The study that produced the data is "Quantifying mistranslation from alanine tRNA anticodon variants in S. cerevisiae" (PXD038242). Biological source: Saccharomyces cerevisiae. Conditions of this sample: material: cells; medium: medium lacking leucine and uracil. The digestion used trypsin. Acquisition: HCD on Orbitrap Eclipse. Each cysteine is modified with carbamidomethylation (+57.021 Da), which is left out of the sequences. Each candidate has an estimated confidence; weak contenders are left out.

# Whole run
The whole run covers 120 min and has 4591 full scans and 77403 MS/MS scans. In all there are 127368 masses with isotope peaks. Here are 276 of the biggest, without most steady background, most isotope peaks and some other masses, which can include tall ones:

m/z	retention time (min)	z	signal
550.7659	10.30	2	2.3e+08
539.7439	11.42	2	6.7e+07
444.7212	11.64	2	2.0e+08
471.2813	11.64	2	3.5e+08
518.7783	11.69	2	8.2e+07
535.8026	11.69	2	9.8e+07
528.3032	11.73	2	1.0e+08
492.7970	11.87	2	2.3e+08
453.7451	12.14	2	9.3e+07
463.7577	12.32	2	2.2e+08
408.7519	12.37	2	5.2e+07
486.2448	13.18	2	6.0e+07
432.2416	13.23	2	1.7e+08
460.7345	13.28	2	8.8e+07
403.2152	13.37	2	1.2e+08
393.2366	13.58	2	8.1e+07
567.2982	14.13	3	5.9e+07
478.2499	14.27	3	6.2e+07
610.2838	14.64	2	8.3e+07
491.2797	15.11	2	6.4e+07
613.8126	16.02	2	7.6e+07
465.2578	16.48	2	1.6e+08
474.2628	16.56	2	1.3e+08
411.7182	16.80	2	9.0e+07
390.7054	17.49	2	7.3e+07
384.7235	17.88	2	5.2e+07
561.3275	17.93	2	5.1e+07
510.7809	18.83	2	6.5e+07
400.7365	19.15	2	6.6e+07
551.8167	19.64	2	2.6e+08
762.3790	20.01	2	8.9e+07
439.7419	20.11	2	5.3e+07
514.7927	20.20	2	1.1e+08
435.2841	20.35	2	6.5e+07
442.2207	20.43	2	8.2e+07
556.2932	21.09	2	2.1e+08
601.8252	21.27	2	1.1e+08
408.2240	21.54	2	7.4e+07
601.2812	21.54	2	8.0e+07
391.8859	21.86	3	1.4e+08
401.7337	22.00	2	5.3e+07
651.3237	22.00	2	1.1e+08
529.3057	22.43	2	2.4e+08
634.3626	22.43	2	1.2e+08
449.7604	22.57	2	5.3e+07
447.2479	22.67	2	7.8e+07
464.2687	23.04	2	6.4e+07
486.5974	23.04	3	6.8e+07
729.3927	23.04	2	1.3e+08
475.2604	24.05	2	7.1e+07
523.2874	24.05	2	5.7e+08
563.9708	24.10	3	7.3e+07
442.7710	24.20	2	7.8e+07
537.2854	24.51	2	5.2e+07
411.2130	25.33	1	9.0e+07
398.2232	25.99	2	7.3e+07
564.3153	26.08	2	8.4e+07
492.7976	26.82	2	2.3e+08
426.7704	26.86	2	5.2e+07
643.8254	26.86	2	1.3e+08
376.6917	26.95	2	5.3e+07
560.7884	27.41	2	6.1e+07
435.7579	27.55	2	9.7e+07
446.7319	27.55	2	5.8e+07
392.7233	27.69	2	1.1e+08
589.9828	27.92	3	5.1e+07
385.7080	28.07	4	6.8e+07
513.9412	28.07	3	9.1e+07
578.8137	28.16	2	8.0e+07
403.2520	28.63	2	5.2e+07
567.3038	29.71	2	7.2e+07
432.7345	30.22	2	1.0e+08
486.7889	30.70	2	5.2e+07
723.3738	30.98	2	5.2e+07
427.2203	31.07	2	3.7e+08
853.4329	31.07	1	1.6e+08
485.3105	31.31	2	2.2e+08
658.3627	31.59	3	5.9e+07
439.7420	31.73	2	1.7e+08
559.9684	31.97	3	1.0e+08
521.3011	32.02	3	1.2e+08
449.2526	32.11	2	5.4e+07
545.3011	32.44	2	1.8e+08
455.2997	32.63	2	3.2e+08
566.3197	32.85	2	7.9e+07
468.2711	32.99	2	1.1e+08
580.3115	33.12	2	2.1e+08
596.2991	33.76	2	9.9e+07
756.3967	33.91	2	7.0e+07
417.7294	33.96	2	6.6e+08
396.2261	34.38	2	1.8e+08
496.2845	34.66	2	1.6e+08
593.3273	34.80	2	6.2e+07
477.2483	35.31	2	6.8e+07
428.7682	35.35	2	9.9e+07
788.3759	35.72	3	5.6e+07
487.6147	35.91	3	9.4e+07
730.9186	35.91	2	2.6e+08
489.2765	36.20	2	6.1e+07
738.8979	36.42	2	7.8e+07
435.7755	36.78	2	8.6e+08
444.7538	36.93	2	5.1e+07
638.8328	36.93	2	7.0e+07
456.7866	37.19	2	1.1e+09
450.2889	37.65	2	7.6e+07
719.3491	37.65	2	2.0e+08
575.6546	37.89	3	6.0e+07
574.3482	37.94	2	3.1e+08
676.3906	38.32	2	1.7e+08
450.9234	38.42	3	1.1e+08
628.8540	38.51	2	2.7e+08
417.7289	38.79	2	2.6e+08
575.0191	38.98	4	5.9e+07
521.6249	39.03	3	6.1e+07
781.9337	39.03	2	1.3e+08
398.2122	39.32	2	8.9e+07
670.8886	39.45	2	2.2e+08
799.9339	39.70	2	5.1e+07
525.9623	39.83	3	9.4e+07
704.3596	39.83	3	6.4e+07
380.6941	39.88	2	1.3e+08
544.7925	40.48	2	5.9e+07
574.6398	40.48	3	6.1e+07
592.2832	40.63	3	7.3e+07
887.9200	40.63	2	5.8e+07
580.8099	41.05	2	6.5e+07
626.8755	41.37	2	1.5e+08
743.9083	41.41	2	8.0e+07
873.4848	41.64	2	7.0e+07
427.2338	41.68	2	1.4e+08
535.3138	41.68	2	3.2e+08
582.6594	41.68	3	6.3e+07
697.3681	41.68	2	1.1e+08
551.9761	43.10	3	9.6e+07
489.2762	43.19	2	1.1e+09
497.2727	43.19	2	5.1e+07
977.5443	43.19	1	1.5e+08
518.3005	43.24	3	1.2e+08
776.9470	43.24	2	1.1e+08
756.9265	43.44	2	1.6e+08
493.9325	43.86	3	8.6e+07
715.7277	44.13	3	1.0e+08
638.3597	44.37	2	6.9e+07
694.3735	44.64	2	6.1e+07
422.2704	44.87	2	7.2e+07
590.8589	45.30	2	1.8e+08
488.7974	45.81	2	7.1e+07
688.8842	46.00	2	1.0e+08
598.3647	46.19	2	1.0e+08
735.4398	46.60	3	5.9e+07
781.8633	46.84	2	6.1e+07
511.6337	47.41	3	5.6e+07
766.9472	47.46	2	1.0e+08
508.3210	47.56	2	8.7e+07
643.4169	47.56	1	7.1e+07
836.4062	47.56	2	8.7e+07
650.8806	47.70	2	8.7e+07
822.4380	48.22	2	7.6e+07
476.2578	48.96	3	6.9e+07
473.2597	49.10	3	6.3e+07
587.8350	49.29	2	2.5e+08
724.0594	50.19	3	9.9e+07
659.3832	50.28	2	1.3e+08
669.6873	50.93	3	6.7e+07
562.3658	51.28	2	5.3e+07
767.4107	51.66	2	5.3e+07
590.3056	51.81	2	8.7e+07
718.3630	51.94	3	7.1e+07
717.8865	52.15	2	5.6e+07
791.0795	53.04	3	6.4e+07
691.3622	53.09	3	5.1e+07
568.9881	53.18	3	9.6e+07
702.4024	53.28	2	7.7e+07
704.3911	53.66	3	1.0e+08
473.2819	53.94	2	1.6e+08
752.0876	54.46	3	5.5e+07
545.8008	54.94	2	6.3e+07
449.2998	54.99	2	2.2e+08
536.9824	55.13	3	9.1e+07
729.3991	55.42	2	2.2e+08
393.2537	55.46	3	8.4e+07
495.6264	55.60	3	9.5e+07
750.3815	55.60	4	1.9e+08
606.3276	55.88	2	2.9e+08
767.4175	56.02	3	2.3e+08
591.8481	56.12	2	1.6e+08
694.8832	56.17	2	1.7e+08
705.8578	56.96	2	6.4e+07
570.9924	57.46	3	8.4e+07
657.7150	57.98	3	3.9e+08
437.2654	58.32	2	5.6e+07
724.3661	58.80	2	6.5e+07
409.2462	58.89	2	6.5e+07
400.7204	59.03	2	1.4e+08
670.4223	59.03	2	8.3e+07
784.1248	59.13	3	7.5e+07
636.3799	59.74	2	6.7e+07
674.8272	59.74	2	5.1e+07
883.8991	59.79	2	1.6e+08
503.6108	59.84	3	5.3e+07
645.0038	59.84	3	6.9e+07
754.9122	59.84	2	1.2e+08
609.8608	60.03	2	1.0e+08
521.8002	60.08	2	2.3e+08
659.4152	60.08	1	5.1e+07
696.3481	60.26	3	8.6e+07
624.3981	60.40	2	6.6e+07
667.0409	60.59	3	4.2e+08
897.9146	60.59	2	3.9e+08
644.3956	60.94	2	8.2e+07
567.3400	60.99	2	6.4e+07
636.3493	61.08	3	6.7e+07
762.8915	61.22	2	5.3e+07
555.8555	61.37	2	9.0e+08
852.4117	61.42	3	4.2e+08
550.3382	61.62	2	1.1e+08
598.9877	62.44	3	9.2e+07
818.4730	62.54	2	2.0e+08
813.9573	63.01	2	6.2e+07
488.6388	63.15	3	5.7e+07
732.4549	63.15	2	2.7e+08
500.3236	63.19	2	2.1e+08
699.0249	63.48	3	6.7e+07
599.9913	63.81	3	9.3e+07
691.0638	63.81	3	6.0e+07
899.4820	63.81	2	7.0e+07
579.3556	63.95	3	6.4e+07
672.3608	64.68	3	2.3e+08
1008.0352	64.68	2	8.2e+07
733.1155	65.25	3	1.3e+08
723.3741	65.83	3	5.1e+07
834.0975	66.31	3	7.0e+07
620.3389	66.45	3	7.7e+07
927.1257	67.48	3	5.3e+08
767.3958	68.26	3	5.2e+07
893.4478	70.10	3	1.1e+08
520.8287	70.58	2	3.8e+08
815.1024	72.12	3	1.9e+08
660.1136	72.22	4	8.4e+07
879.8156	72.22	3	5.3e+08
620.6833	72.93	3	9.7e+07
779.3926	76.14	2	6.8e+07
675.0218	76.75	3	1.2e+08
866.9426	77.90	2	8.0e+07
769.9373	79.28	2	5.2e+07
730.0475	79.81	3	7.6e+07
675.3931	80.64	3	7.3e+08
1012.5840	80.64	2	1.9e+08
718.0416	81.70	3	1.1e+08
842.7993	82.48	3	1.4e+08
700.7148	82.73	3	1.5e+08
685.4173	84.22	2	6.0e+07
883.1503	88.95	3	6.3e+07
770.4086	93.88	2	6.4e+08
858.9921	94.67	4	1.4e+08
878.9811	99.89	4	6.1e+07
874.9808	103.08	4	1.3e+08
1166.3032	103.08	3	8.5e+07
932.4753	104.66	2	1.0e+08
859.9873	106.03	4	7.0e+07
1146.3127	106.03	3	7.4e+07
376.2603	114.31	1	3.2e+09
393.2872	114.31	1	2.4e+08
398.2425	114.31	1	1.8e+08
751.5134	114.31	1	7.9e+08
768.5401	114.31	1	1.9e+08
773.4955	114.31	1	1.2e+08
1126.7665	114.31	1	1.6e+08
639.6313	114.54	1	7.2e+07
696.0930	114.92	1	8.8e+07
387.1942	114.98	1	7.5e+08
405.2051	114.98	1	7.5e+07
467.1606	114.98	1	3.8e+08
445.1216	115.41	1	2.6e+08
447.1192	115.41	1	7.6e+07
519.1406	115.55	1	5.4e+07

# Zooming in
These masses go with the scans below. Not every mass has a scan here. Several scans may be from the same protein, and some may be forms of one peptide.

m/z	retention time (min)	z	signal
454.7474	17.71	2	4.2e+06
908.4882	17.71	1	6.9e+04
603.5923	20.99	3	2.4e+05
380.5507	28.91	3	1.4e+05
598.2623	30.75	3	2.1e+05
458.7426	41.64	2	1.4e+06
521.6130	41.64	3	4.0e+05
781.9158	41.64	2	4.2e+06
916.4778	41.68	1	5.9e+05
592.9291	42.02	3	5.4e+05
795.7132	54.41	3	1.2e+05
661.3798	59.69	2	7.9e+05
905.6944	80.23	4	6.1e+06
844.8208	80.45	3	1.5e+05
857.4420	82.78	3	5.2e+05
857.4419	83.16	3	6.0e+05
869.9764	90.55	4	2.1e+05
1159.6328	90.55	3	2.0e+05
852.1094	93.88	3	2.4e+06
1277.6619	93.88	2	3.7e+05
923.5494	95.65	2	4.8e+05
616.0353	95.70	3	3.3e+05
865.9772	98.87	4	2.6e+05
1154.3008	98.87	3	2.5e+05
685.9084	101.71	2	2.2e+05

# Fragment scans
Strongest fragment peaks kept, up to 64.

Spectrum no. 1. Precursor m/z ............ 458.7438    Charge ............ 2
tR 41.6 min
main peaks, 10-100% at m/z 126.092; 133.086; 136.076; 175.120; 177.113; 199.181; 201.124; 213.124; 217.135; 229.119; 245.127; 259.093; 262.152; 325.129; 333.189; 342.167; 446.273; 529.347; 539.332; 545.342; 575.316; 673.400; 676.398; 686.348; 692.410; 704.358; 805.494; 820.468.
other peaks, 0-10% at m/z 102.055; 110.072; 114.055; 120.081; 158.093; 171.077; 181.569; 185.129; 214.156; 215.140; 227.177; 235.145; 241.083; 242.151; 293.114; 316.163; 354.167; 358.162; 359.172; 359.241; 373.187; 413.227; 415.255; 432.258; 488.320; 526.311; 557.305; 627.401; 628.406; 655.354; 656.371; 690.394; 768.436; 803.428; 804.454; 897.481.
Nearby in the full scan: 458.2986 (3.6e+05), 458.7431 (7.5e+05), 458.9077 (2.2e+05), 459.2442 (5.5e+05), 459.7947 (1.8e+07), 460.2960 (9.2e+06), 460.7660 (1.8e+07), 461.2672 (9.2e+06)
Rank 1: (ac)-AVEEIASR (near certain)
Fragment ions: 704.36 = y6, 575.32 = y5, 446.27 = y4, 333.19 = y3, 175.12 = y1, 229.12 = VE internal, 213.12 = b2, 201.12 = VE-CO internal, 686.35 = y6-H2O, 262.15 = y2, 259.09 = EE internal, 245.13 = y2-NH3, 342.17 = b3, 557.31 = y5-H2O, 316.16 = y3-NH3, 358.16 = VEE internal, 803.43 = y7, 158.09 = y1-NH3, 114.06 = b1, 102.06 = Imm-E, 241.08 = EE-H2O internal, 185.13 = a2

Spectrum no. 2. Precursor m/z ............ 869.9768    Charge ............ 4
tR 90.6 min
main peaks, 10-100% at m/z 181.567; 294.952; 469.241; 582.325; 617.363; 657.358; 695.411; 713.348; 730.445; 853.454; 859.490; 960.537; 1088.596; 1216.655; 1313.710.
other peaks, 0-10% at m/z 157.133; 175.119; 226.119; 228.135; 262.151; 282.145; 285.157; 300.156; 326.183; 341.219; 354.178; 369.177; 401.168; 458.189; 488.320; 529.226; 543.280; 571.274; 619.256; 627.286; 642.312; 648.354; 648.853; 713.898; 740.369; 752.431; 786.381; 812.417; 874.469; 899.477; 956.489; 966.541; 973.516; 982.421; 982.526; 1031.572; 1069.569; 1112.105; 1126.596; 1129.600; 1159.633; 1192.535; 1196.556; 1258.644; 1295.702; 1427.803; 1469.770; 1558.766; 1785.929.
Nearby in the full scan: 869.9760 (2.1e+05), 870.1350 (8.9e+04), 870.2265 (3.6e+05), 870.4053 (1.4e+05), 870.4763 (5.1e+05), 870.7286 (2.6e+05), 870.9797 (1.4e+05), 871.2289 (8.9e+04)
Rank 1: AIDDGVAAVK(ac)GLM(ox)K(ac)PSGGK(ac)LLPGAGATEIELISR (very likely)
Fragment ions: 1313.71 = y13, 657.36 = y13(2+), 1088.60 = y10, 960.54 = y8, 582.33 = PSGGK(ac)L internal, 1216.66 = y12, 730.45 = y6, 469.24 = PSGGK(ac) internal, 713.35 = b8, 617.36 = y5, 859.49 = y7, 982.53 = b10, 571.27 = b6, 648.85 = y13-H2O(2+) iso1, 1469.77 = b14, 642.31 = b7, 226.12 = PGA internal, 300.16 = b3, 262.15 = y2, 1295.70 = y13-H2O, 354.18 = PGAGA internal, 1159.63 = y11, 157.13 = a2, 175.12 = y1, 341.22 = AVK(ac) internal, 488.32 = y4, 812.42 = b9, 401.17 = IDDG internal, 228.14 = K(ac)G internal, 1031.57 = y9, 282.15 = b3-H2O, 713.90 = y14(2+), 648.35 = y13-H2O(2+), 285.16 = GGK(ac) internal, 543.28 = a6

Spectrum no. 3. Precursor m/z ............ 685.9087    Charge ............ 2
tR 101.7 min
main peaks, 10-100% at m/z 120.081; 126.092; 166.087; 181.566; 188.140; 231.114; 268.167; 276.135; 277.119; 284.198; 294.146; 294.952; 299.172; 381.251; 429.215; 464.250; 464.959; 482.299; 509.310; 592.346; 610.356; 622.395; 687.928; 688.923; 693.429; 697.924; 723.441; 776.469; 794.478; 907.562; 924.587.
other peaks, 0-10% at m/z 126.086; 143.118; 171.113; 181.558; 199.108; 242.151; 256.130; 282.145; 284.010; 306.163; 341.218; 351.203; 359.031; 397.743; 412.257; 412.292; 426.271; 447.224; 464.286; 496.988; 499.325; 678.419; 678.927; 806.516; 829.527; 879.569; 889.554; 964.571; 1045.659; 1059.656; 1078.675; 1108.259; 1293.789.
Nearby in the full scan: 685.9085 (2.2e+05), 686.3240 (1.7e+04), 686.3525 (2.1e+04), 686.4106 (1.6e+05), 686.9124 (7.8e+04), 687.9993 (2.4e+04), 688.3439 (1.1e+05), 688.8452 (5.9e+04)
Rank 1: TPGLLQLAIK(ac)QF (near certain)
Fragment ions: 126.09 = Imm-K(ac)-NH3, 276.14 = y2-H2O, 907.56 = b9, 277.12 = y2-NH3, 794.48 = b8, 723.44 = b7, 120.08 = Imm-F, 294.15 = y2, 284.20 = GLL internal, 464.25 = y3, 509.31 = PGLLQ internal, 610.36 = b6, 776.47 = b8-H2O, 166.09 = y1, 622.40 = PGLLQL internal, 592.35 = b6-H2O, 381.25 = PGLL internal, 482.30 = b5, 268.17 = PGL internal, 889.55 = b9-H2O, 447.22 = y3-NH3, 412.26 = IK(ac)Q internal, 256.13 = b3, 143.12 = Imm-K(ac), 879.57 = a9, 464.29 = b5-H2O, 1059.66 = b10-H2O, 171.11 = a2, 351.20 = b4-H2O, 426.27 = LQLA internal, 199.11 = b2

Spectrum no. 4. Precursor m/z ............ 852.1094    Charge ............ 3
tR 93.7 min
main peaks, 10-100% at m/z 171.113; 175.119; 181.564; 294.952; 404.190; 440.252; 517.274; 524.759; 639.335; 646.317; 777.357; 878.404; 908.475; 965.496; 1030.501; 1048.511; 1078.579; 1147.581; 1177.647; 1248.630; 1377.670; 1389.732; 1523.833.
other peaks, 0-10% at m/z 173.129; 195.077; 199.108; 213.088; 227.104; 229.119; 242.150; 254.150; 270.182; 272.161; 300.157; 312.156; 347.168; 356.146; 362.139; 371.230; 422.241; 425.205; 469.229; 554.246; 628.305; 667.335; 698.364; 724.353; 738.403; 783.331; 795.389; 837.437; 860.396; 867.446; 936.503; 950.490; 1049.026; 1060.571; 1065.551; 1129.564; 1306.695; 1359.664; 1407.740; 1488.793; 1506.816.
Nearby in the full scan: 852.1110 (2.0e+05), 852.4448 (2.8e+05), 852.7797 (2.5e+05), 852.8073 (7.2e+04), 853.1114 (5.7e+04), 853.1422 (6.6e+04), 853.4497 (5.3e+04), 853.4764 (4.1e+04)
Rank 1: LGAPTPEELGLVETVK(ac)TMEIGGDR (near certain)
Fragment ions: 878.40 = y8, 1048.51 = y9, 777.36 = y7, 404.19 = y4, 517.27 = y5, 646.32 = y6, 1078.58 = b11, 1147.58 = y10, 1248.63 = y11, 1177.65 = b12, 1377.67 = y12, 965.50 = b10, 175.12 = y1, 1389.73 = b14-H2O, 440.25 = b5, 1030.50 = y9-H2O, 639.34 = PEELGL internal, 171.11 = b2, 908.48 = b9, 524.76 = y9(2+), 422.24 = b5-H2O, 1306.70 = b13, 272.16 = K(ac)T internal, 1488.79 = b15-H2O, 795.39 = b8, 347.17 = y3, 356.15 = PEE internal, 1506.82 = b15, 199.11 = PT internal, 371.23 = TVK(ac) internal, 254.15 = K(ac)T-H2O internal, 1407.74 = b14, 1359.66 = y12-H2O, 667.34 = PTPEEL internal, 1060.57 = b11-H2O, 270.18 = VK(ac) internal, 242.15 = b3, 469.23 = PEEL internal, 860.40 = y8-H2O, 300.16 = ELG internal, 425.21 = PTPE internal, 1049.03 = y19-H2O(2+), 362.14 = TME internal, 554.25 = PTPEE internal, 229.12 = VE internal, 1129.56 = y10-H2O, 227.10 = PE internal, 628.31 = y6-H2O

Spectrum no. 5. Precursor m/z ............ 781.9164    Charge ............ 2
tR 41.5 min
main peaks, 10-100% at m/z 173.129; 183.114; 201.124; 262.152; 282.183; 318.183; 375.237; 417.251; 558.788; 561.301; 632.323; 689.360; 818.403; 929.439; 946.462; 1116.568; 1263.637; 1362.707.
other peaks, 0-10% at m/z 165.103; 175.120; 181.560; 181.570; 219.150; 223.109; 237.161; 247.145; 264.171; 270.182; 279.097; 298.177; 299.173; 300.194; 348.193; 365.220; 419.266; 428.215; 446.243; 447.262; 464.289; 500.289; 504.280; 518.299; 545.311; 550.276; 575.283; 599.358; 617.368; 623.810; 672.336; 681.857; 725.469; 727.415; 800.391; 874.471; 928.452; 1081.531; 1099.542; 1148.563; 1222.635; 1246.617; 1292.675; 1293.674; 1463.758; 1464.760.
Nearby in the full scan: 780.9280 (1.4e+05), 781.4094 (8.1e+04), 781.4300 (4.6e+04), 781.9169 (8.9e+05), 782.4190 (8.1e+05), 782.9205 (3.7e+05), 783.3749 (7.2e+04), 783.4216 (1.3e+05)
Rank 1: VTVFK(ac)QEQGEISR (near certain)
Fragment ions: 946.46 = y8, 1116.57 = y9, 1263.64 = y10, 818.40 = y7, 282.18 = b3-H2O, 561.30 = y5, 689.36 = y6, 318.18 = FK(ac) internal, 201.12 = b2, 1362.71 = y11, 262.15 = y2, 929.44 = y8-NH3, 183.11 = b2-H2O, 173.13 = a2, 375.24 = y3, 632.32 = y10(2+), 558.79 = y9(2+), 417.25 = VFK(ac) internal, 175.12 = y1, 299.17 = K(ac)Q internal, 928.45 = y8-H2O, 623.81 = y10-NH3(2+), 446.24 = FK(ac)Q internal, 219.15 = VF-CO internal, 1099.54 = y9-NH3, 1246.62 = y10-NH3, 504.28 = y4, 419.27 = a4, 518.30 = TVFK(ac) internal, 300.19 = b3, 599.36 = b5-H2O, 800.39 = y7-H2O, 617.37 = b5, 550.28 = y9-NH3(2+), 672.34 = y6-NH3, 447.26 = b4, 681.86 = y11(2+), 348.19 = TVF internal, 545.31 = VFK(ac)Q internal, 1464.76 = y12 iso1, 428.22 = K(ac)QE internal, 575.28 = FK(ac)QE internal, 1463.76 = y12, 247.15 = VF internal, 874.47 = b7, 727.42 = b6-H2O

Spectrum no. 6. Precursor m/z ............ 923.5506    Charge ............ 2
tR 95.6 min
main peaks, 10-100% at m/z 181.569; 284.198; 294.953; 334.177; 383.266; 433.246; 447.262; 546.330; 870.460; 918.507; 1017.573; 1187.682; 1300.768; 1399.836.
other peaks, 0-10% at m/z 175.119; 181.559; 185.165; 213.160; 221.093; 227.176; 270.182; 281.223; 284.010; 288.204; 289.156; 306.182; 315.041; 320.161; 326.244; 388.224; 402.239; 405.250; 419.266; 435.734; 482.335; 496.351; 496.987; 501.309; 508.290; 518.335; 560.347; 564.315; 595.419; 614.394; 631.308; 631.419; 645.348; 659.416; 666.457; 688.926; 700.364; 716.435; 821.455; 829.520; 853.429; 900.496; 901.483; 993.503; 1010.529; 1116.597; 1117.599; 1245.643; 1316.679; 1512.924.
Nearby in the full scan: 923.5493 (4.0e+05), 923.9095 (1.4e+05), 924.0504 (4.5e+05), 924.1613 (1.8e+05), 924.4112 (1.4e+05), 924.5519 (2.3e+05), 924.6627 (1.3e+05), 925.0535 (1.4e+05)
Rank 1: YGILVLK(ac)VPSK(ac)FELR (very likely)
Fragment ions: 918.51 = y7, 1300.77 = y10, 1187.68 = y9, 1017.57 = y8, 334.18 = b3, 1399.84 = y11, 383.27 = VLK(ac) internal, 447.26 = b4, 284.20 = LK(ac) internal, 546.33 = b5, 518.34 = a5, 419.27 = a4, 175.12 = y1, 496.35 = LVLK(ac) internal, 288.20 = y2, 213.16 = LV internal, 829.52 = b7, 221.09 = b2, 1512.92 = y12, 659.42 = b6, 901.48 = y7-NH3, 185.17 = LV-CO internal, 564.32 = y4, 306.18 = a3, 270.18 = K(ac)V internal, 227.18 = IL internal, 631.42 = a6, 821.46 = y6, 631.31 = PSK(ac)FE internal, 326.24 = ILV internal, 900.50 = y7-H2O, 482.34 = VLK(ac)V internal

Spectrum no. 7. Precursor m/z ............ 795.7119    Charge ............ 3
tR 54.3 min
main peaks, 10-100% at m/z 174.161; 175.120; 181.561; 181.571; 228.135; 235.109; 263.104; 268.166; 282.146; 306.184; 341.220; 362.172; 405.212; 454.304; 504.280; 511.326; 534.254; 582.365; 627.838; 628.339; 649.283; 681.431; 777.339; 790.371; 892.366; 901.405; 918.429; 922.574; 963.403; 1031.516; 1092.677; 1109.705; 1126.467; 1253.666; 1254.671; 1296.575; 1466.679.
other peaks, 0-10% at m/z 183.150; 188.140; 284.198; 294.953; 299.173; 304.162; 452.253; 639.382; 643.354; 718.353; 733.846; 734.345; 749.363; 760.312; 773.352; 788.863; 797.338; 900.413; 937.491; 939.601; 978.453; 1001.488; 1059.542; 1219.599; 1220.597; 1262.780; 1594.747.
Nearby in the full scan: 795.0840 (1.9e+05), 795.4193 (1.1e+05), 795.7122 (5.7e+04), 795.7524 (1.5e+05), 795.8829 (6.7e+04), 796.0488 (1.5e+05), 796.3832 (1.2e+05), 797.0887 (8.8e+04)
Rank 1: DFVINTNSSSTSTLQGNDSLER (very likely)
Fragment ions: 790.37 = y7, 263.10 = b2, 175.12 = y1, 235.11 = a2, 918.43 = y8, 362.17 = b3, 901.41 = y8-NH3, 1031.52 = y9, 504.28 = y4, 900.41 = y8-H2O, 1220.60 = y11 iso1, 304.16 = y2, 299.17 = LQG internal, 1219.60 = y11, 978.45 = b9, 773.35 = y7-NH3

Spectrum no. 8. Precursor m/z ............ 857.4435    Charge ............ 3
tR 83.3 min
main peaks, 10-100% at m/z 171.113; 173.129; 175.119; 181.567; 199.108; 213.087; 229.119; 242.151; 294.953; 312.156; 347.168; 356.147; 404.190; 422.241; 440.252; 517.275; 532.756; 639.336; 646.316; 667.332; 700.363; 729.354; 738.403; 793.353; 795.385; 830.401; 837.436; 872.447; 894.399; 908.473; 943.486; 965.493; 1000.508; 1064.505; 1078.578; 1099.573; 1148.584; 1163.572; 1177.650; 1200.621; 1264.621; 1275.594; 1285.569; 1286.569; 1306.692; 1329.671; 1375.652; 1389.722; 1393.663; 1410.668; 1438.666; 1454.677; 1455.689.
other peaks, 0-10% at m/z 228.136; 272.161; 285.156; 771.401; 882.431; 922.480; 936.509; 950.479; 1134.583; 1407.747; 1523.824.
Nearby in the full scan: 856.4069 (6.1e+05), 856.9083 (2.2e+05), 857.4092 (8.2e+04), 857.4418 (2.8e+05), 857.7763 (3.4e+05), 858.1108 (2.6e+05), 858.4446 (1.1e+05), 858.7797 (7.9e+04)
Compared with scan 4, this peptide measures about 16.00 Da heavier. Shared peaks include scan 4's b12, b13, b14, y1, y3, y4, y5 and y6. Shifted by that mass, divided by the ion's charge: that scan's y7 to 793.35, y8 to 894.40, y9 to 1064.51, y9(2+) to 532.76, y10 to 1163.57.
Rank 1: LGAPTPEELGLVETVK(ac)TM(ox)EIGGDR (near certain)
Fragment ions: 894.40 = y8, 1064.51 = y9, 404.19 = y4, 1000.51 = y9-CH4SO, 1078.58 = b11, 830.40 = y8-CH4SO, 793.35 = y7, 965.49 = b10, 646.32 = y6, 517.28 = y5, 175.12 = y1, 1264.62 = y11, 908.47 = b9, 171.11 = b2, 1393.66 = y12, 1099.57 = y10-CH4SO, 1389.72 = b14-H2O, 532.76 = y9(2+), 440.25 = b5, 729.35 = y7-CH4SO, 639.34 = PEELGL internal, 795.39 = b8, 1163.57 = y10, 1200.62 = y11-CH4SO, 199.11 = PT internal, 1177.65 = b12, 1329.67 = y12-CH4SO, 1375.65 = y12-H2O, 1306.69 = b13, 422.24 = b5-H2O, 347.17 = y3, 667.33 = PTPEEL internal, 356.15 = PEE internal, 242.15 = b3, 229.12 = VE internal, 272.16 = K(ac)T internal, 228.14 = IGG internal, 1407.75 = b14

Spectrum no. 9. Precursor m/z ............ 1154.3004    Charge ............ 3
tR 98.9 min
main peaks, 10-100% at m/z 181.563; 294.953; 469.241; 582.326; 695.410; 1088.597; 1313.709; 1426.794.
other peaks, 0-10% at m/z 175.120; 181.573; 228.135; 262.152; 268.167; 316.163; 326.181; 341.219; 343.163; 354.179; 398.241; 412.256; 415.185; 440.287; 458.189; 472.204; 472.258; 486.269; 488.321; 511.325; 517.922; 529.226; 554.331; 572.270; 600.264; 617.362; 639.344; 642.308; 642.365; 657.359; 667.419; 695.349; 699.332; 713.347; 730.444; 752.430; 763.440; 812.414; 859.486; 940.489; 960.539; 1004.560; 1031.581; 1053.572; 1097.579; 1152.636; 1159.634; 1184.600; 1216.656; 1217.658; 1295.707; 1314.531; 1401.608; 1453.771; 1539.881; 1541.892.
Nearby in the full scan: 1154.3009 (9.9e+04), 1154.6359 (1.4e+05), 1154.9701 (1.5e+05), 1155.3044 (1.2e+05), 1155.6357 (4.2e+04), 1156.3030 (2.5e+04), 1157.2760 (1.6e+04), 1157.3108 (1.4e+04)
Against scan 2, the neutral mass is about 16.00 Da lighter. Recurring here: that scan's y7, y8, y9, y10, y11, y12, y13 and y13(2+). Shifted by that mass: that scan's b14 to 1453.77.
Rank 1: AIDDGVAAVK(ac)GLMK(ac)PSGGK(ac)LLPGAGATEIELISR (very likely)
Fragment ions: 1313.71 = y13, 1426.79 = y14, 469.24 = PSGGK(ac) internal, 582.33 = PSGGK(ac)L internal, 1088.60 = y10, 657.36 = y13(2+), 1539.88 = y15, 341.22 = AVK(ac) internal, 960.54 = y8, 1217.66 = y12 iso1, 713.35 = b8, 1216.66 = y12, 730.44 = y6, 859.49 = y7, 1453.77 = b14, 1004.56 = y20(2+), 262.15 = y2, 488.32 = y4, 1159.63 = y11, 1295.71 = y13-H2O, 812.41 = b9, 354.18 = PGAGA internal, 175.12 = y1, 472.26 = y8-NH3(2+), 1152.64 = b12, 343.16 = DGVA internal, 617.36 = y5, 642.31 = b7, 415.19 = b4, 398.24 = AVK(ac)G internal, 412.26 = AAVK(ac) internal, 472.20 = b5, 1031.58 = y9, 268.17 = K(ac)P internal, 228.14 = K(ac)G internal, 440.29 = VK(ac)GL internal

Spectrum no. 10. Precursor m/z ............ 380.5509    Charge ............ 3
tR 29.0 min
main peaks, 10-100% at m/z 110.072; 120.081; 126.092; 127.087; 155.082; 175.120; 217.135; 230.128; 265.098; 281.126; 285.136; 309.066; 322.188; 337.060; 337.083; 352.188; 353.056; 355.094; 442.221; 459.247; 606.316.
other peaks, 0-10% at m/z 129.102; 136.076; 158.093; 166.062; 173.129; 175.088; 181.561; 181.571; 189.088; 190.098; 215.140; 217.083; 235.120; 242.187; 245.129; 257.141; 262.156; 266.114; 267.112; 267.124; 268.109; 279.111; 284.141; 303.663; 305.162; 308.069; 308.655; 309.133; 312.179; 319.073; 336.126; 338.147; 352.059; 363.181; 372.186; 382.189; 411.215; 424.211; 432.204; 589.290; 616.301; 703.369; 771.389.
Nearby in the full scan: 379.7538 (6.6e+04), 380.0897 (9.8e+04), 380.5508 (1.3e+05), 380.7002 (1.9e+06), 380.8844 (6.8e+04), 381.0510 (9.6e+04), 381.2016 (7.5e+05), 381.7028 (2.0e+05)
Rank 1: unidentified

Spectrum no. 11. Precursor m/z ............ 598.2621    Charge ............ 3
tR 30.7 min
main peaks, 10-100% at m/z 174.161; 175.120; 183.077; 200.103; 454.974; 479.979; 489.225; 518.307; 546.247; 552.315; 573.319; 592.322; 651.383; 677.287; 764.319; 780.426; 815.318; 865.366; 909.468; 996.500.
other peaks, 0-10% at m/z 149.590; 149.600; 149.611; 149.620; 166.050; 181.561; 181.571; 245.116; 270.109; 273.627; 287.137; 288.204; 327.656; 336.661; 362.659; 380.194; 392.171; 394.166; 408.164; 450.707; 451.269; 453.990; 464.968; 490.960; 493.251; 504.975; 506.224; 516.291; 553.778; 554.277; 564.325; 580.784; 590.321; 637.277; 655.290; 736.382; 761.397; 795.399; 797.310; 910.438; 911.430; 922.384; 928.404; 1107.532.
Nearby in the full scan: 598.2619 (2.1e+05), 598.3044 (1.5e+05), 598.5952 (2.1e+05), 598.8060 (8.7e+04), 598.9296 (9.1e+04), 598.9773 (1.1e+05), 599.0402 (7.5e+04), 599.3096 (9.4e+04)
Rank 1: ELHQM(ox)CLTSMGPCGR (near certain)
Fragment ions: 546.25 = y5, 764.32 = y7, 865.37 = y8, 489.23 = y4, 677.29 = y6, 175.12 = y1, 815.32 = b6, 245.12 = y4(2+), 506.22 = b8-H2O(2+), 637.28 = b5-H2O, 273.63 = y5(2+), 392.17 = y3, 408.16 = b6(2+), 797.31 = b6-H2O, 928.40 = b7, 655.29 = b5, 380.19 = b3
Apparently also in the isolation window: AQSEEVTYLR, 2+, precursor 598.30. Ions: 200.10 = b2, 287.14 = b3, 288.20 = y2, 451.27 = y3, 552.32 = y4, 651.38 = y5, 780.43 = y6, 909.47 = y7, 996.50 = y8

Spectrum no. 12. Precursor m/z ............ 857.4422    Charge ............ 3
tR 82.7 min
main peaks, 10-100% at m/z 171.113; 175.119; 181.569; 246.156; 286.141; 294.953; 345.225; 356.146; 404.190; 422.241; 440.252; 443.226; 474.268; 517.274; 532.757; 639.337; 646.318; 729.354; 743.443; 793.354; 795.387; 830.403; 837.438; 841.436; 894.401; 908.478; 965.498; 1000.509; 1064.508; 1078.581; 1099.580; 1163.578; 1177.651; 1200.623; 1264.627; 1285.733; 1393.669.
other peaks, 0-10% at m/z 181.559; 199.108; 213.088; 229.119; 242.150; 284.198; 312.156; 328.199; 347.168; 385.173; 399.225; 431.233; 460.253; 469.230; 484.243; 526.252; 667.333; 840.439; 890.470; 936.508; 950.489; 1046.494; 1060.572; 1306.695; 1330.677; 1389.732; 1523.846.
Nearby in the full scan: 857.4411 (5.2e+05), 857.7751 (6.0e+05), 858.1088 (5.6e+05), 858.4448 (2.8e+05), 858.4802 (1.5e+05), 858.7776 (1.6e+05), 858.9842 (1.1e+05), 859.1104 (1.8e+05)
The same precursor as scan 8. The peaks in common include that scan's y6, y7, y8, y9, y9(2+), y10, y11 and y12.
Rank 1: LGAPTPEELGLVETVK(ac)TM(ox)EIGGDR (near certain)
Fragment ions: 894.40 = y8, 1064.51 = y9, 404.19 = y4, 1000.51 = y9-CH4SO, 830.40 = y8-CH4SO, 175.12 = y1, 1078.58 = b11, 793.35 = y7, 517.27 = y5, 965.50 = b10, 646.32 = y6, 1177.65 = b12, 1163.58 = y10, 1264.63 = y11, 356.15 = PEE internal, 440.25 = b5, 171.11 = b2, 532.76 = y9(2+), 639.34 = PEELGL internal, 1393.67 = y12, 729.35 = y7-CH4SO, 908.48 = b9, 1200.62 = y11-CH4SO, 422.24 = b5-H2O, 795.39 = b8, 1099.58 = y10-CH4SO, 469.23 = PEEL internal, 1389.73 = b14-H2O, 347.17 = y3, 1306.70 = b13, 284.20 = LGL internal, 667.33 = PTPEEL internal, 242.15 = b3, 399.23 = GLVE internal, 1046.49 = y9-H2O, 229.12 = VE internal, 1060.57 = b11-H2O, 199.11 = PT internal, 890.47 = b9-H2O, 526.25 = PEELG internal

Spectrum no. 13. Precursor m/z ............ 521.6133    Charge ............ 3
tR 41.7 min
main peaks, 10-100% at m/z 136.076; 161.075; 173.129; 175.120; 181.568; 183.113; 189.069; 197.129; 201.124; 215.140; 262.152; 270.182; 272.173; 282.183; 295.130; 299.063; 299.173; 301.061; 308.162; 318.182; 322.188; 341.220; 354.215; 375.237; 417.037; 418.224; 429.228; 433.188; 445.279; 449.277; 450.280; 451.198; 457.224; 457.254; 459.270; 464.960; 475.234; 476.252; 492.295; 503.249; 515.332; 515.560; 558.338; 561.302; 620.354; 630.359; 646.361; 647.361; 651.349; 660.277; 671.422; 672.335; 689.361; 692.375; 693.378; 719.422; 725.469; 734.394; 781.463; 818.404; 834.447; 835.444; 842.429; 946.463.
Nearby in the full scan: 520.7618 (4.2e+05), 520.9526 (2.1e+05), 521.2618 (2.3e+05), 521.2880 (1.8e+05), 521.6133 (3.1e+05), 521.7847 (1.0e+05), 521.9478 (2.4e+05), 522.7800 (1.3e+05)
Same neutral mass as scan 5, in a different charge state and at about the same time. The peaks in common include that scan's b2, y1, y2, y3, y5, y6, y7 and y8.
Rank 1: VTVFK(ac)QEQGEISR (near certain)
Fragment ions: 561.30 = y5, 175.12 = y1, 689.36 = y6, 818.40 = y7, 173.13 = a2, 262.15 = y2, 375.24 = y3, 946.46 = y8, 201.12 = b2, 672.34 = y6-NH3, 282.18 = b3-H2O, 429.23 = b7-NH3(2+), 183.11 = b2-H2O, 651.35 = b11(2+)

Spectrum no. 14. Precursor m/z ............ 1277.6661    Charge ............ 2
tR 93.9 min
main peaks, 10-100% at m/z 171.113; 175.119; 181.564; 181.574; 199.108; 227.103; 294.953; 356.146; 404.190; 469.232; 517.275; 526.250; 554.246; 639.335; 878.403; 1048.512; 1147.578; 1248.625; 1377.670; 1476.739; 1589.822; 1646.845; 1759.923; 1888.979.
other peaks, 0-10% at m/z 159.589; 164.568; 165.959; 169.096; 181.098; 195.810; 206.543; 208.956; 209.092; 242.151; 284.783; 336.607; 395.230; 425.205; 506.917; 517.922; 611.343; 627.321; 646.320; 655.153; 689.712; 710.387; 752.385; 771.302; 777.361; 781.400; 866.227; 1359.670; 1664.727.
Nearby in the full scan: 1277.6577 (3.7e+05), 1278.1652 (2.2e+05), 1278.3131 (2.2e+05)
Same neutral mass as scan 4, at another charge and at about the same time. Recurring here: that scan's y5, y6, y7, y8, y9, y10, y11 and y12.
Rank 1: LGAPTPEELGLVETVK(ac)TMEIGGDR (near certain)
Fragment ions: 1646.85 = y15, 1476.74 = y13, 1377.67 = y12, 1248.63 = y11, 1759.92 = y16, 356.15 = PEE internal, 1048.51 = y9, 878.40 = y8, 175.12 = y1, 1589.82 = y14, 199.11 = PT internal, 404.19 = y4, 1147.58 = y10, 227.10 = PE internal, 469.23 = PEEL internal, 171.11 = b2, 639.34 = PEELGL internal, 517.28 = y5, 526.25 = PEELG internal, 1888.98 = y17, 554.25 = PTPEE internal, 181.10 = PT-H2O internal, 242.15 = b3, 646.32 = y6, 425.21 = PTPE internal, 777.36 = y7, 1359.67 = y12-H2O, 209.09 = PE-H2O internal, 169.10 = AP internal

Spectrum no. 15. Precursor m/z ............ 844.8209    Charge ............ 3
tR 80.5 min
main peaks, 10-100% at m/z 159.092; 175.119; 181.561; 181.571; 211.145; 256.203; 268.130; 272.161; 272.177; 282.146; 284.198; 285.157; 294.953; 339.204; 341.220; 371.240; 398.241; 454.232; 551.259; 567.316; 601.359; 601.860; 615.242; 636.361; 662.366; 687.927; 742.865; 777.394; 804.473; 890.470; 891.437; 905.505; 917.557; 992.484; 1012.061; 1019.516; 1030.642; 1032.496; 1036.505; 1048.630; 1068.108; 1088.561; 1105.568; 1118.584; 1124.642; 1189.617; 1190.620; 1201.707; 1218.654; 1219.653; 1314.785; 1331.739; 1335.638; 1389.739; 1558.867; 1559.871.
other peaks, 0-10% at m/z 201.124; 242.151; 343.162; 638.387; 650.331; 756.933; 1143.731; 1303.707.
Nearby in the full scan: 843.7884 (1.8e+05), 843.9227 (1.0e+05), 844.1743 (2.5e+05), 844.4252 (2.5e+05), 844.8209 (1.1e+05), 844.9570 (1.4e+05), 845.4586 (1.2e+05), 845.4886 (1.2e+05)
Rank 1: NK(ac)IIVNHLGK(ac)IIITNDAATMLR (very likely)
Fragment ions: 285.16 = b2, 992.48 = y9, 1105.57 = y10, 398.24 = b3, 601.86 = b10(2+) iso1, 891.44 = y8, 601.36 = b10(2+), 1219.65 = y11 iso1, 1218.65 = y11, 662.37 = y6, 256.20 = K(ac)I-CO internal, 175.12 = y1, 1559.87 = y14 iso1, 284.20 = K(ac)I internal, 1558.87 = y14, 1331.74 = y12, 1314.79 = b11, 777.39 = y7, 341.22 = LGK(ac) internal, 1124.64 = y20(2+), 1068.11 = y19(2+), 1201.71 = b10, 268.13 = b2-NH3

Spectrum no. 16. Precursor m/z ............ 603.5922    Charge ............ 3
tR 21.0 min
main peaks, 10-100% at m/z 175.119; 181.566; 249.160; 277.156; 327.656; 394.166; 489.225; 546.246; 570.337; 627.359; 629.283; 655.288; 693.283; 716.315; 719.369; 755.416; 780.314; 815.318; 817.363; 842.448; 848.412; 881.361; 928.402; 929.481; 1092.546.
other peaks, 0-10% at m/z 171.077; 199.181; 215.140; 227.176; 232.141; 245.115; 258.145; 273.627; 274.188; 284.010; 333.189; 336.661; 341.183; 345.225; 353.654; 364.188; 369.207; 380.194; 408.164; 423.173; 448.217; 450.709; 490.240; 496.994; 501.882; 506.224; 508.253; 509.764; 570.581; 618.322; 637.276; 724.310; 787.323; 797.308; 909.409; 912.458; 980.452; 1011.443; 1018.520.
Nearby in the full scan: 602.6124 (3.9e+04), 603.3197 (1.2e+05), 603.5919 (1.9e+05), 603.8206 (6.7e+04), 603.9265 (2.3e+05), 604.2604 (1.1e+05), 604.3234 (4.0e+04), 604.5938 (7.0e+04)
Compared with scan 11, the neutral mass is about 15.99 Da heavier. Recurring here: that scan's b6, b6(2+), b7, y1, y4, y4(2+), y5 and y5(2+). Shifted by that mass: scan 11's y6 to 693.28, y7 to 780.31, y8 to 881.36.
Rank 1: ELHQM(ox)CLTSM(ox)GPCGR (near certain)
Fragment ions: 546.25 = y5, 780.31 = y7, 716.32 = y7-CH4SO, 489.23 = y4, 881.36 = y8, 817.36 = y8-CH4SO, 175.12 = y1, 693.28 = y6, 815.32 = b6, 629.28 = y6-CH4SO, 655.29 = b5, 928.40 = b7, 408.16 = b6(2+), 508.25 = b4, 797.31 = b6-H2O, 245.12 = y4(2+), 232.14 = y2, 490.24 = b4-H2O, 215.14 = a2, 637.28 = b5-H2O, 506.22 = b8-H2O(2+), 787.32 = a6, 380.19 = b3, 273.63 = y5(2+), 1011.44 = b8-H2O

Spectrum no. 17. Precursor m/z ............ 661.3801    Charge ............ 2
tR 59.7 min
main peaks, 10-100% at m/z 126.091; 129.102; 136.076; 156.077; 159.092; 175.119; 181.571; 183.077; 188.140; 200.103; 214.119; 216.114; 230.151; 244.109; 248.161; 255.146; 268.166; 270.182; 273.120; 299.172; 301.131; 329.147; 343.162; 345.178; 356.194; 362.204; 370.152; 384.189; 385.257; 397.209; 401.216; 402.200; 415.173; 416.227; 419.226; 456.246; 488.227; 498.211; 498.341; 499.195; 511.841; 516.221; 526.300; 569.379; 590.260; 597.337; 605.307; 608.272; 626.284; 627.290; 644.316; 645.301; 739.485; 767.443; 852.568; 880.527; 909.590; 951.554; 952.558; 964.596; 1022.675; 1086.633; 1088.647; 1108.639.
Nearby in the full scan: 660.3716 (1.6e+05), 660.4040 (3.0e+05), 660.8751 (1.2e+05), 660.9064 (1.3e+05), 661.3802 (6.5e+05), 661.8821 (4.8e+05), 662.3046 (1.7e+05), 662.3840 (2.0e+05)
Rank 1: VNDLLK(ac)AGITVH (near certain)
Fragment ions: 126.09 = Imm-K(ac)-NH3, 329.15 = b3, 767.44 = y7, 597.34 = y6, 156.08 = y1, 526.30 = y5, 880.53 = y8, 356.19 = y3, 299.17 = y6(2+), 214.12 = b2, 1108.64 = y10, 255.15 = y2

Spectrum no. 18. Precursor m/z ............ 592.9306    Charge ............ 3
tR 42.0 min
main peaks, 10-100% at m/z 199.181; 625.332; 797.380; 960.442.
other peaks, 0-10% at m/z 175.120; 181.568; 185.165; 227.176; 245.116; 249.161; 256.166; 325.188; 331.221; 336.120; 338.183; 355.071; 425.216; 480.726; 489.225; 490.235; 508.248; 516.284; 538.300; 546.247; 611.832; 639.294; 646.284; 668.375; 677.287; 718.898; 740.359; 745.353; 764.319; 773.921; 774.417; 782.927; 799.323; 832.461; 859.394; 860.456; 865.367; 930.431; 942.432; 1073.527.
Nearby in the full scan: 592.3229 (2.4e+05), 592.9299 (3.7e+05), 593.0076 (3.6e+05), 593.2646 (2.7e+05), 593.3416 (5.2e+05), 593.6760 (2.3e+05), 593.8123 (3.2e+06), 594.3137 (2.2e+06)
Against scan 11, the neutral mass is about 15.99 Da lighter. Recurring here: that scan's y1, y4, y4(2+), y5, y6, y7 and y8. Moved by the same mass: scan 11's b5 to 639.29, b6 to 799.32.
Rank 1: ELHQMCLTSMGPCGR (near certain)
Fragment ions: 960.44 = y9-H2O, 546.25 = y5, 764.32 = y7, 489.23 = y4, 677.29 = y6, 175.12 = y1, 865.37 = y8, 799.32 = b6, 480.73 = y9-H2O(2+), 508.25 = b4, 245.12 = y4(2+), 639.29 = b5

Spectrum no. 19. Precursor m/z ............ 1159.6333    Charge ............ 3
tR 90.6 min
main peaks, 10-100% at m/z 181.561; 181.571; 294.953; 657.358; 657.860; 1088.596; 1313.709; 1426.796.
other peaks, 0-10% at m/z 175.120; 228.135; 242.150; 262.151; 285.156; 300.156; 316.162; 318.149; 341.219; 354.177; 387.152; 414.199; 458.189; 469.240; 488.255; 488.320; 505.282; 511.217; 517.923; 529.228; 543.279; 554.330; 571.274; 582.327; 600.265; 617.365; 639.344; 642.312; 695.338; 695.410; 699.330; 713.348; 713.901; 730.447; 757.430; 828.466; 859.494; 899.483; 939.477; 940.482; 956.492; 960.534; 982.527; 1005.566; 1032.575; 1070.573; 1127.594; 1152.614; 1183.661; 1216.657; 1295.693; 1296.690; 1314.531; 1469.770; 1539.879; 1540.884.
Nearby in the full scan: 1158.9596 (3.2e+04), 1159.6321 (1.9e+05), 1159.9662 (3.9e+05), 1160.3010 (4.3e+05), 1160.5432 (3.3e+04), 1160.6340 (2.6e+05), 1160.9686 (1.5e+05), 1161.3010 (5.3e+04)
Same neutral mass as scan 2, in a different charge state and at about the same time. Recurring here: scan 2's y6, y7, y8, y10, y12, y13, y13(2+) and y14(2+).
Rank 1: AIDDGVAAVK(ac)GLM(ox)K(ac)PSGGK(ac)LLPGAGATEIELISR (very likely)
Fragment ions: 1313.71 = y13, 1088.60 = y10, 1426.80 = y14, 657.86 = y13(2+) iso1, 657.36 = y13(2+), 960.53 = y8, 1216.66 = y12, 582.33 = PSGGK(ac)L internal, 469.24 = PSGGK(ac) internal, 1540.88 = y15 iso1, 730.45 = y6, 1296.69 = y13-NH3, 1295.69 = y13-H2O, 713.35 = b8, 1539.88 = y15, 262.15 = y2, 488.26 = K(ac)GLM(ox) internal, 488.32 = y4, 642.31 = b7, 175.12 = y1, 617.37 = y5, 285.16 = GGK(ac) internal, 341.22 = AVK(ac) internal, 387.15 = DDGV internal, 318.15 = M(ox)K(ac) internal, 571.27 = b6, 1469.77 = b14, 859.49 = y7, 228.14 = K(ac)G internal, 300.16 = b3, 354.18 = PGAGA internal, 543.28 = a6, 982.53 = b10, 695.34 = b8-H2O, 242.15 = VAA internal, 713.90 = y14(2+)

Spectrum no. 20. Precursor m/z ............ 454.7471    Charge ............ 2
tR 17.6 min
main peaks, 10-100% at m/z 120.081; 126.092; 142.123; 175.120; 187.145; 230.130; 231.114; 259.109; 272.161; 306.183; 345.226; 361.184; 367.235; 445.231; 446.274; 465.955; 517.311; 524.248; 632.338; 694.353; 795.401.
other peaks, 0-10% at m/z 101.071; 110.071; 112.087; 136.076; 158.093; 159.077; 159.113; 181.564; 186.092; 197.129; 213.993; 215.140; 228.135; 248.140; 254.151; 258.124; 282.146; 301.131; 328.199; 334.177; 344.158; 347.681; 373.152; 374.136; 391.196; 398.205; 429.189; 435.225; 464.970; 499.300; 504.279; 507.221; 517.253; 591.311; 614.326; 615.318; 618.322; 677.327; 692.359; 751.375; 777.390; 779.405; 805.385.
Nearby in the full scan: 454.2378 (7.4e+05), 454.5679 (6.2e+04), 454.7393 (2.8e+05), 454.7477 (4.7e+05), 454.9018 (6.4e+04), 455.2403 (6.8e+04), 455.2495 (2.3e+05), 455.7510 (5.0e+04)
Rank 1: ITK(ac)YGER (near certain)
Fragment ions: 795.40 = y6, 524.25 = y4, 694.35 = y5, 126.09 = Imm-K(ac)-NH3, 175.12 = y1, 361.18 = y3, 187.15 = a2, 272.16 = TK(ac) internal, 367.24 = b3-H2O, 306.18 = K(ac)Y-CO internal, 507.22 = y4-NH3, 391.20 = K(ac)YG internal, 347.68 = y5(2+), 777.39 = y6-H2O, 398.21 = y6(2+), 158.09 = y1-NH3, 215.14 = b2, 344.16 = y3-NH3, 254.15 = TK(ac)-H2O internal, 677.33 = y5-NH3, 197.13 = b2-H2O, 435.23 = TK(ac)Y internal, 334.18 = K(ac)Y internal, 112.09 = Imm-R-NH3, 136.08 = Imm-Y

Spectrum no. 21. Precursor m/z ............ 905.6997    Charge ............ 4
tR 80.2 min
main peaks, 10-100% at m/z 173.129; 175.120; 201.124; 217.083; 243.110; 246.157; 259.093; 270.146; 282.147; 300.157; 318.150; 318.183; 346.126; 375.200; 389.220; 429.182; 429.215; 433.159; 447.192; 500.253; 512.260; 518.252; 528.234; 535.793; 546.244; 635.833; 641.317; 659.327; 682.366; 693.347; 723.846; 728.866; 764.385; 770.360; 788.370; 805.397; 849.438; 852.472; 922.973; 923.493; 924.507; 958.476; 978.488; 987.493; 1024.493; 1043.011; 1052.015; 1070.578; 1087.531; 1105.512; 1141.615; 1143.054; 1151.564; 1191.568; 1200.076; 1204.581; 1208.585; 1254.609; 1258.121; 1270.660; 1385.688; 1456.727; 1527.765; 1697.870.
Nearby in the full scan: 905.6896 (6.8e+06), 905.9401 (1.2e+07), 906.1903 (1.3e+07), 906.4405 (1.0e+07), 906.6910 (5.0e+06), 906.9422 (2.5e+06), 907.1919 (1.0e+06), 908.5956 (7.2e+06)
Rank 1: unknown

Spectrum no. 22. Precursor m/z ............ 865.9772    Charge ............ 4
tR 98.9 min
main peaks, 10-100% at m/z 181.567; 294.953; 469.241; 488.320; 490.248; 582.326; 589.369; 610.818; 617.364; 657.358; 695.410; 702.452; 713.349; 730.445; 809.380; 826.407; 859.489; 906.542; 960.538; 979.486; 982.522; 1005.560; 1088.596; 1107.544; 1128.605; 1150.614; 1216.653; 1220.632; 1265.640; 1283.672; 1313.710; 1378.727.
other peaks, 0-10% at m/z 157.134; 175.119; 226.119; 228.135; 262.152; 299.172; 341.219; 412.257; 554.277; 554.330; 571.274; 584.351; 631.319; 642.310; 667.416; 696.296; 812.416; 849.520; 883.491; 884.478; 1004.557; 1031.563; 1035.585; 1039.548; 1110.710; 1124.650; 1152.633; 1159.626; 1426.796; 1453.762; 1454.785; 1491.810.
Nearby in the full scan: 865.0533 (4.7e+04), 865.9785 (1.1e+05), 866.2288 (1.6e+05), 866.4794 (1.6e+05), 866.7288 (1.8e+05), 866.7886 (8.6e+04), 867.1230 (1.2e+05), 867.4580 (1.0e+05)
Same neutral mass as scan 9, at another charge and at about the same time. The peaks in common include scan 9's y8, y10, y11, y12, y13, y13(2+), y14 and y20(2+).
Rank 1: AIDDGVAAVK(ac)GLMK(ac)PSGGK(ac)LLPGAGATEIELISR (very likely)
Fragment ions: 1313.71 = y13, 657.36 = y13(2+), 1088.60 = y10, 582.33 = PSGGK(ac)L internal, 469.24 = PSGGK(ac) internal, 960.54 = y8, 488.32 = y4, 859.49 = y7, 617.36 = y5, 730.45 = y6, 1283.67 = b13, 1216.65 = y12, 713.35 = b8, 982.52 = b10, 175.12 = y1, 1426.80 = y14, 299.17 = GVAA internal, 157.13 = a2, 1004.56 = y20(2+), 1152.63 = b12, 226.12 = PGA internal, 1159.63 = y11, 571.27 = b6, 642.31 = b7, 1453.76 = b14, 262.15 = y2, 1039.55 = b11, 812.42 = b9, 341.22 = AVK(ac) internal, 228.14 = K(ac)G internal, 412.26 = AAVK(ac) internal

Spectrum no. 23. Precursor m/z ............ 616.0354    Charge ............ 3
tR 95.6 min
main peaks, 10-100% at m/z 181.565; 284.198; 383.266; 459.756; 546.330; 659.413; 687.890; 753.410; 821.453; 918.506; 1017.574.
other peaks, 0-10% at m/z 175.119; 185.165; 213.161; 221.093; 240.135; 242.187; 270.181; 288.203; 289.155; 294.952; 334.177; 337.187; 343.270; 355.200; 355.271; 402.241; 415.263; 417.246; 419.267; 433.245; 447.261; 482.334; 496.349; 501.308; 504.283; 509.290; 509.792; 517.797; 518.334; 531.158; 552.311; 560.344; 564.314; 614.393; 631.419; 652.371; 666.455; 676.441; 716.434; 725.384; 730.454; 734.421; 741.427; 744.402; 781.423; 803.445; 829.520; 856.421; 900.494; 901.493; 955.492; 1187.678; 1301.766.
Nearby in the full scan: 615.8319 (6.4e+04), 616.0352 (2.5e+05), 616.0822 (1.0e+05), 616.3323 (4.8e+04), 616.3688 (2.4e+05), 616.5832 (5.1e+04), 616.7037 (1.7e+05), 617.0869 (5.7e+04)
The same neutral mass as scan 6, at another charge and at about the same time. The peaks in common include that scan's b7, y1, y2, y4, y6, y7, y8 and y9.
Rank 1: YGILVLK(ac)VPSK(ac)FELR (very likely)
Fragment ions: 918.51 = y7, 459.76 = y7(2+), 383.27 = VLK(ac) internal, 821.45 = y6, 1017.57 = y8, 284.20 = LK(ac) internal, 546.33 = b5, 659.41 = b6, 334.18 = b3, 564.31 = y4, 288.20 = y2, 829.52 = b7, 447.26 = b4, 734.42 = y5, 496.35 = LVLK(ac) internal, 901.49 = y7-H2O iso1, 900.49 = y7-H2O, 242.19 = K(ac)V-CO internal, 221.09 = b2, 518.33 = a5, 631.42 = a6, 175.12 = y1, 803.45 = y6-H2O, 417.25 = y3, 270.18 = K(ac)V internal, 1187.68 = y9, 509.79 = y8(2+) iso1, 509.29 = y8(2+), 419.27 = a4, 213.16 = LV internal, 415.26 = b7(2+), 185.17 = LV-CO internal, 482.33 = VLK(ac)V internal, 337.19 = PSK(ac)-H2O internal, 355.20 = PSK(ac) internal

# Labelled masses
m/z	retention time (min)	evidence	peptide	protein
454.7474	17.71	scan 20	ITK(ac)YGER	CCT8
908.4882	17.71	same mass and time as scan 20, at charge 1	ITK(ac)YGER	CCT8
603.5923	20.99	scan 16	ELHQM(ox)CLTSM(ox)GPCGR	CCT8
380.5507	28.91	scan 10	unknown	-
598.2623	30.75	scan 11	ELHQM(ox)CLTSMGPCGR	CCT8
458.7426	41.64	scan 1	(ac)-AVEEIASR	SLY1
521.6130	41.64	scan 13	VTVFK(ac)QEQGEISR	CCT8
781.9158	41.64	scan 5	VTVFK(ac)QEQGEISR	CCT8
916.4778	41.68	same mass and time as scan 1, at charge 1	(ac)-AVEEIASR	SLY1
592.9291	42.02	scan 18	ELHQMCLTSMGPCGR	CCT8
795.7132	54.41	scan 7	DFVINTNSSSTSTLQGNDSLER	SLY1
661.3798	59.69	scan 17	VNDLLK(ac)AGITVH	SLY1
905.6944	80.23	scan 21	unknown	-
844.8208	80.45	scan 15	NK(ac)IIVNHLGK(ac)IIITNDAATMLR	CCT8
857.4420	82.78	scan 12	LGAPTPEELGLVETVK(ac)TM(ox)EIGGDR	CCT8
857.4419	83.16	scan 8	LGAPTPEELGLVETVK(ac)TM(ox)EIGGDR	CCT8
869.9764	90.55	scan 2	AIDDGVAAVK(ac)GLM(ox)K(ac)PSGGK(ac)LLPGAGATEIELISR	CCT8
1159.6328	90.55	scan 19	AIDDGVAAVK(ac)GLM(ox)K(ac)PSGGK(ac)LLPGAGATEIELISR	CCT8
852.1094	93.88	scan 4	LGAPTPEELGLVETVK(ac)TMEIGGDR	CCT8
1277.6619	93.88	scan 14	LGAPTPEELGLVETVK(ac)TMEIGGDR	CCT8
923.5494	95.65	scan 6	YGILVLK(ac)VPSK(ac)FELR	CCT8
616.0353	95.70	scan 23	YGILVLK(ac)VPSK(ac)FELR	CCT8
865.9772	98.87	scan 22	AIDDGVAAVK(ac)GLMK(ac)PSGGK(ac)LLPGAGATEIELISR	CCT8
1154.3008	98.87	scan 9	AIDDGVAAVK(ac)GLMK(ac)PSGGK(ac)LLPGAGATEIELISR	CCT8
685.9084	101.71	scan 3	TPGLLQLAIK(ac)QF	CCT8

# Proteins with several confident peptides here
- Scans 1, 7 and 17: 3 peptides of Protein SLY1 (SLY1, P22213). These scans cover residues 2-9, 72-83 and 237-258 of its 666 residues.
- Scans 2, 3, 4, 5, 6, 8, 9, 11, 12, 13, 14, 15, 16, 18, 19, 20, 22 and 23: 8 peptides of T-complex protein 1 subunit theta (CCT8, P47079). These scans cover residues 37-73, 316-330, 344-380 and 400-452 of its 568 residues.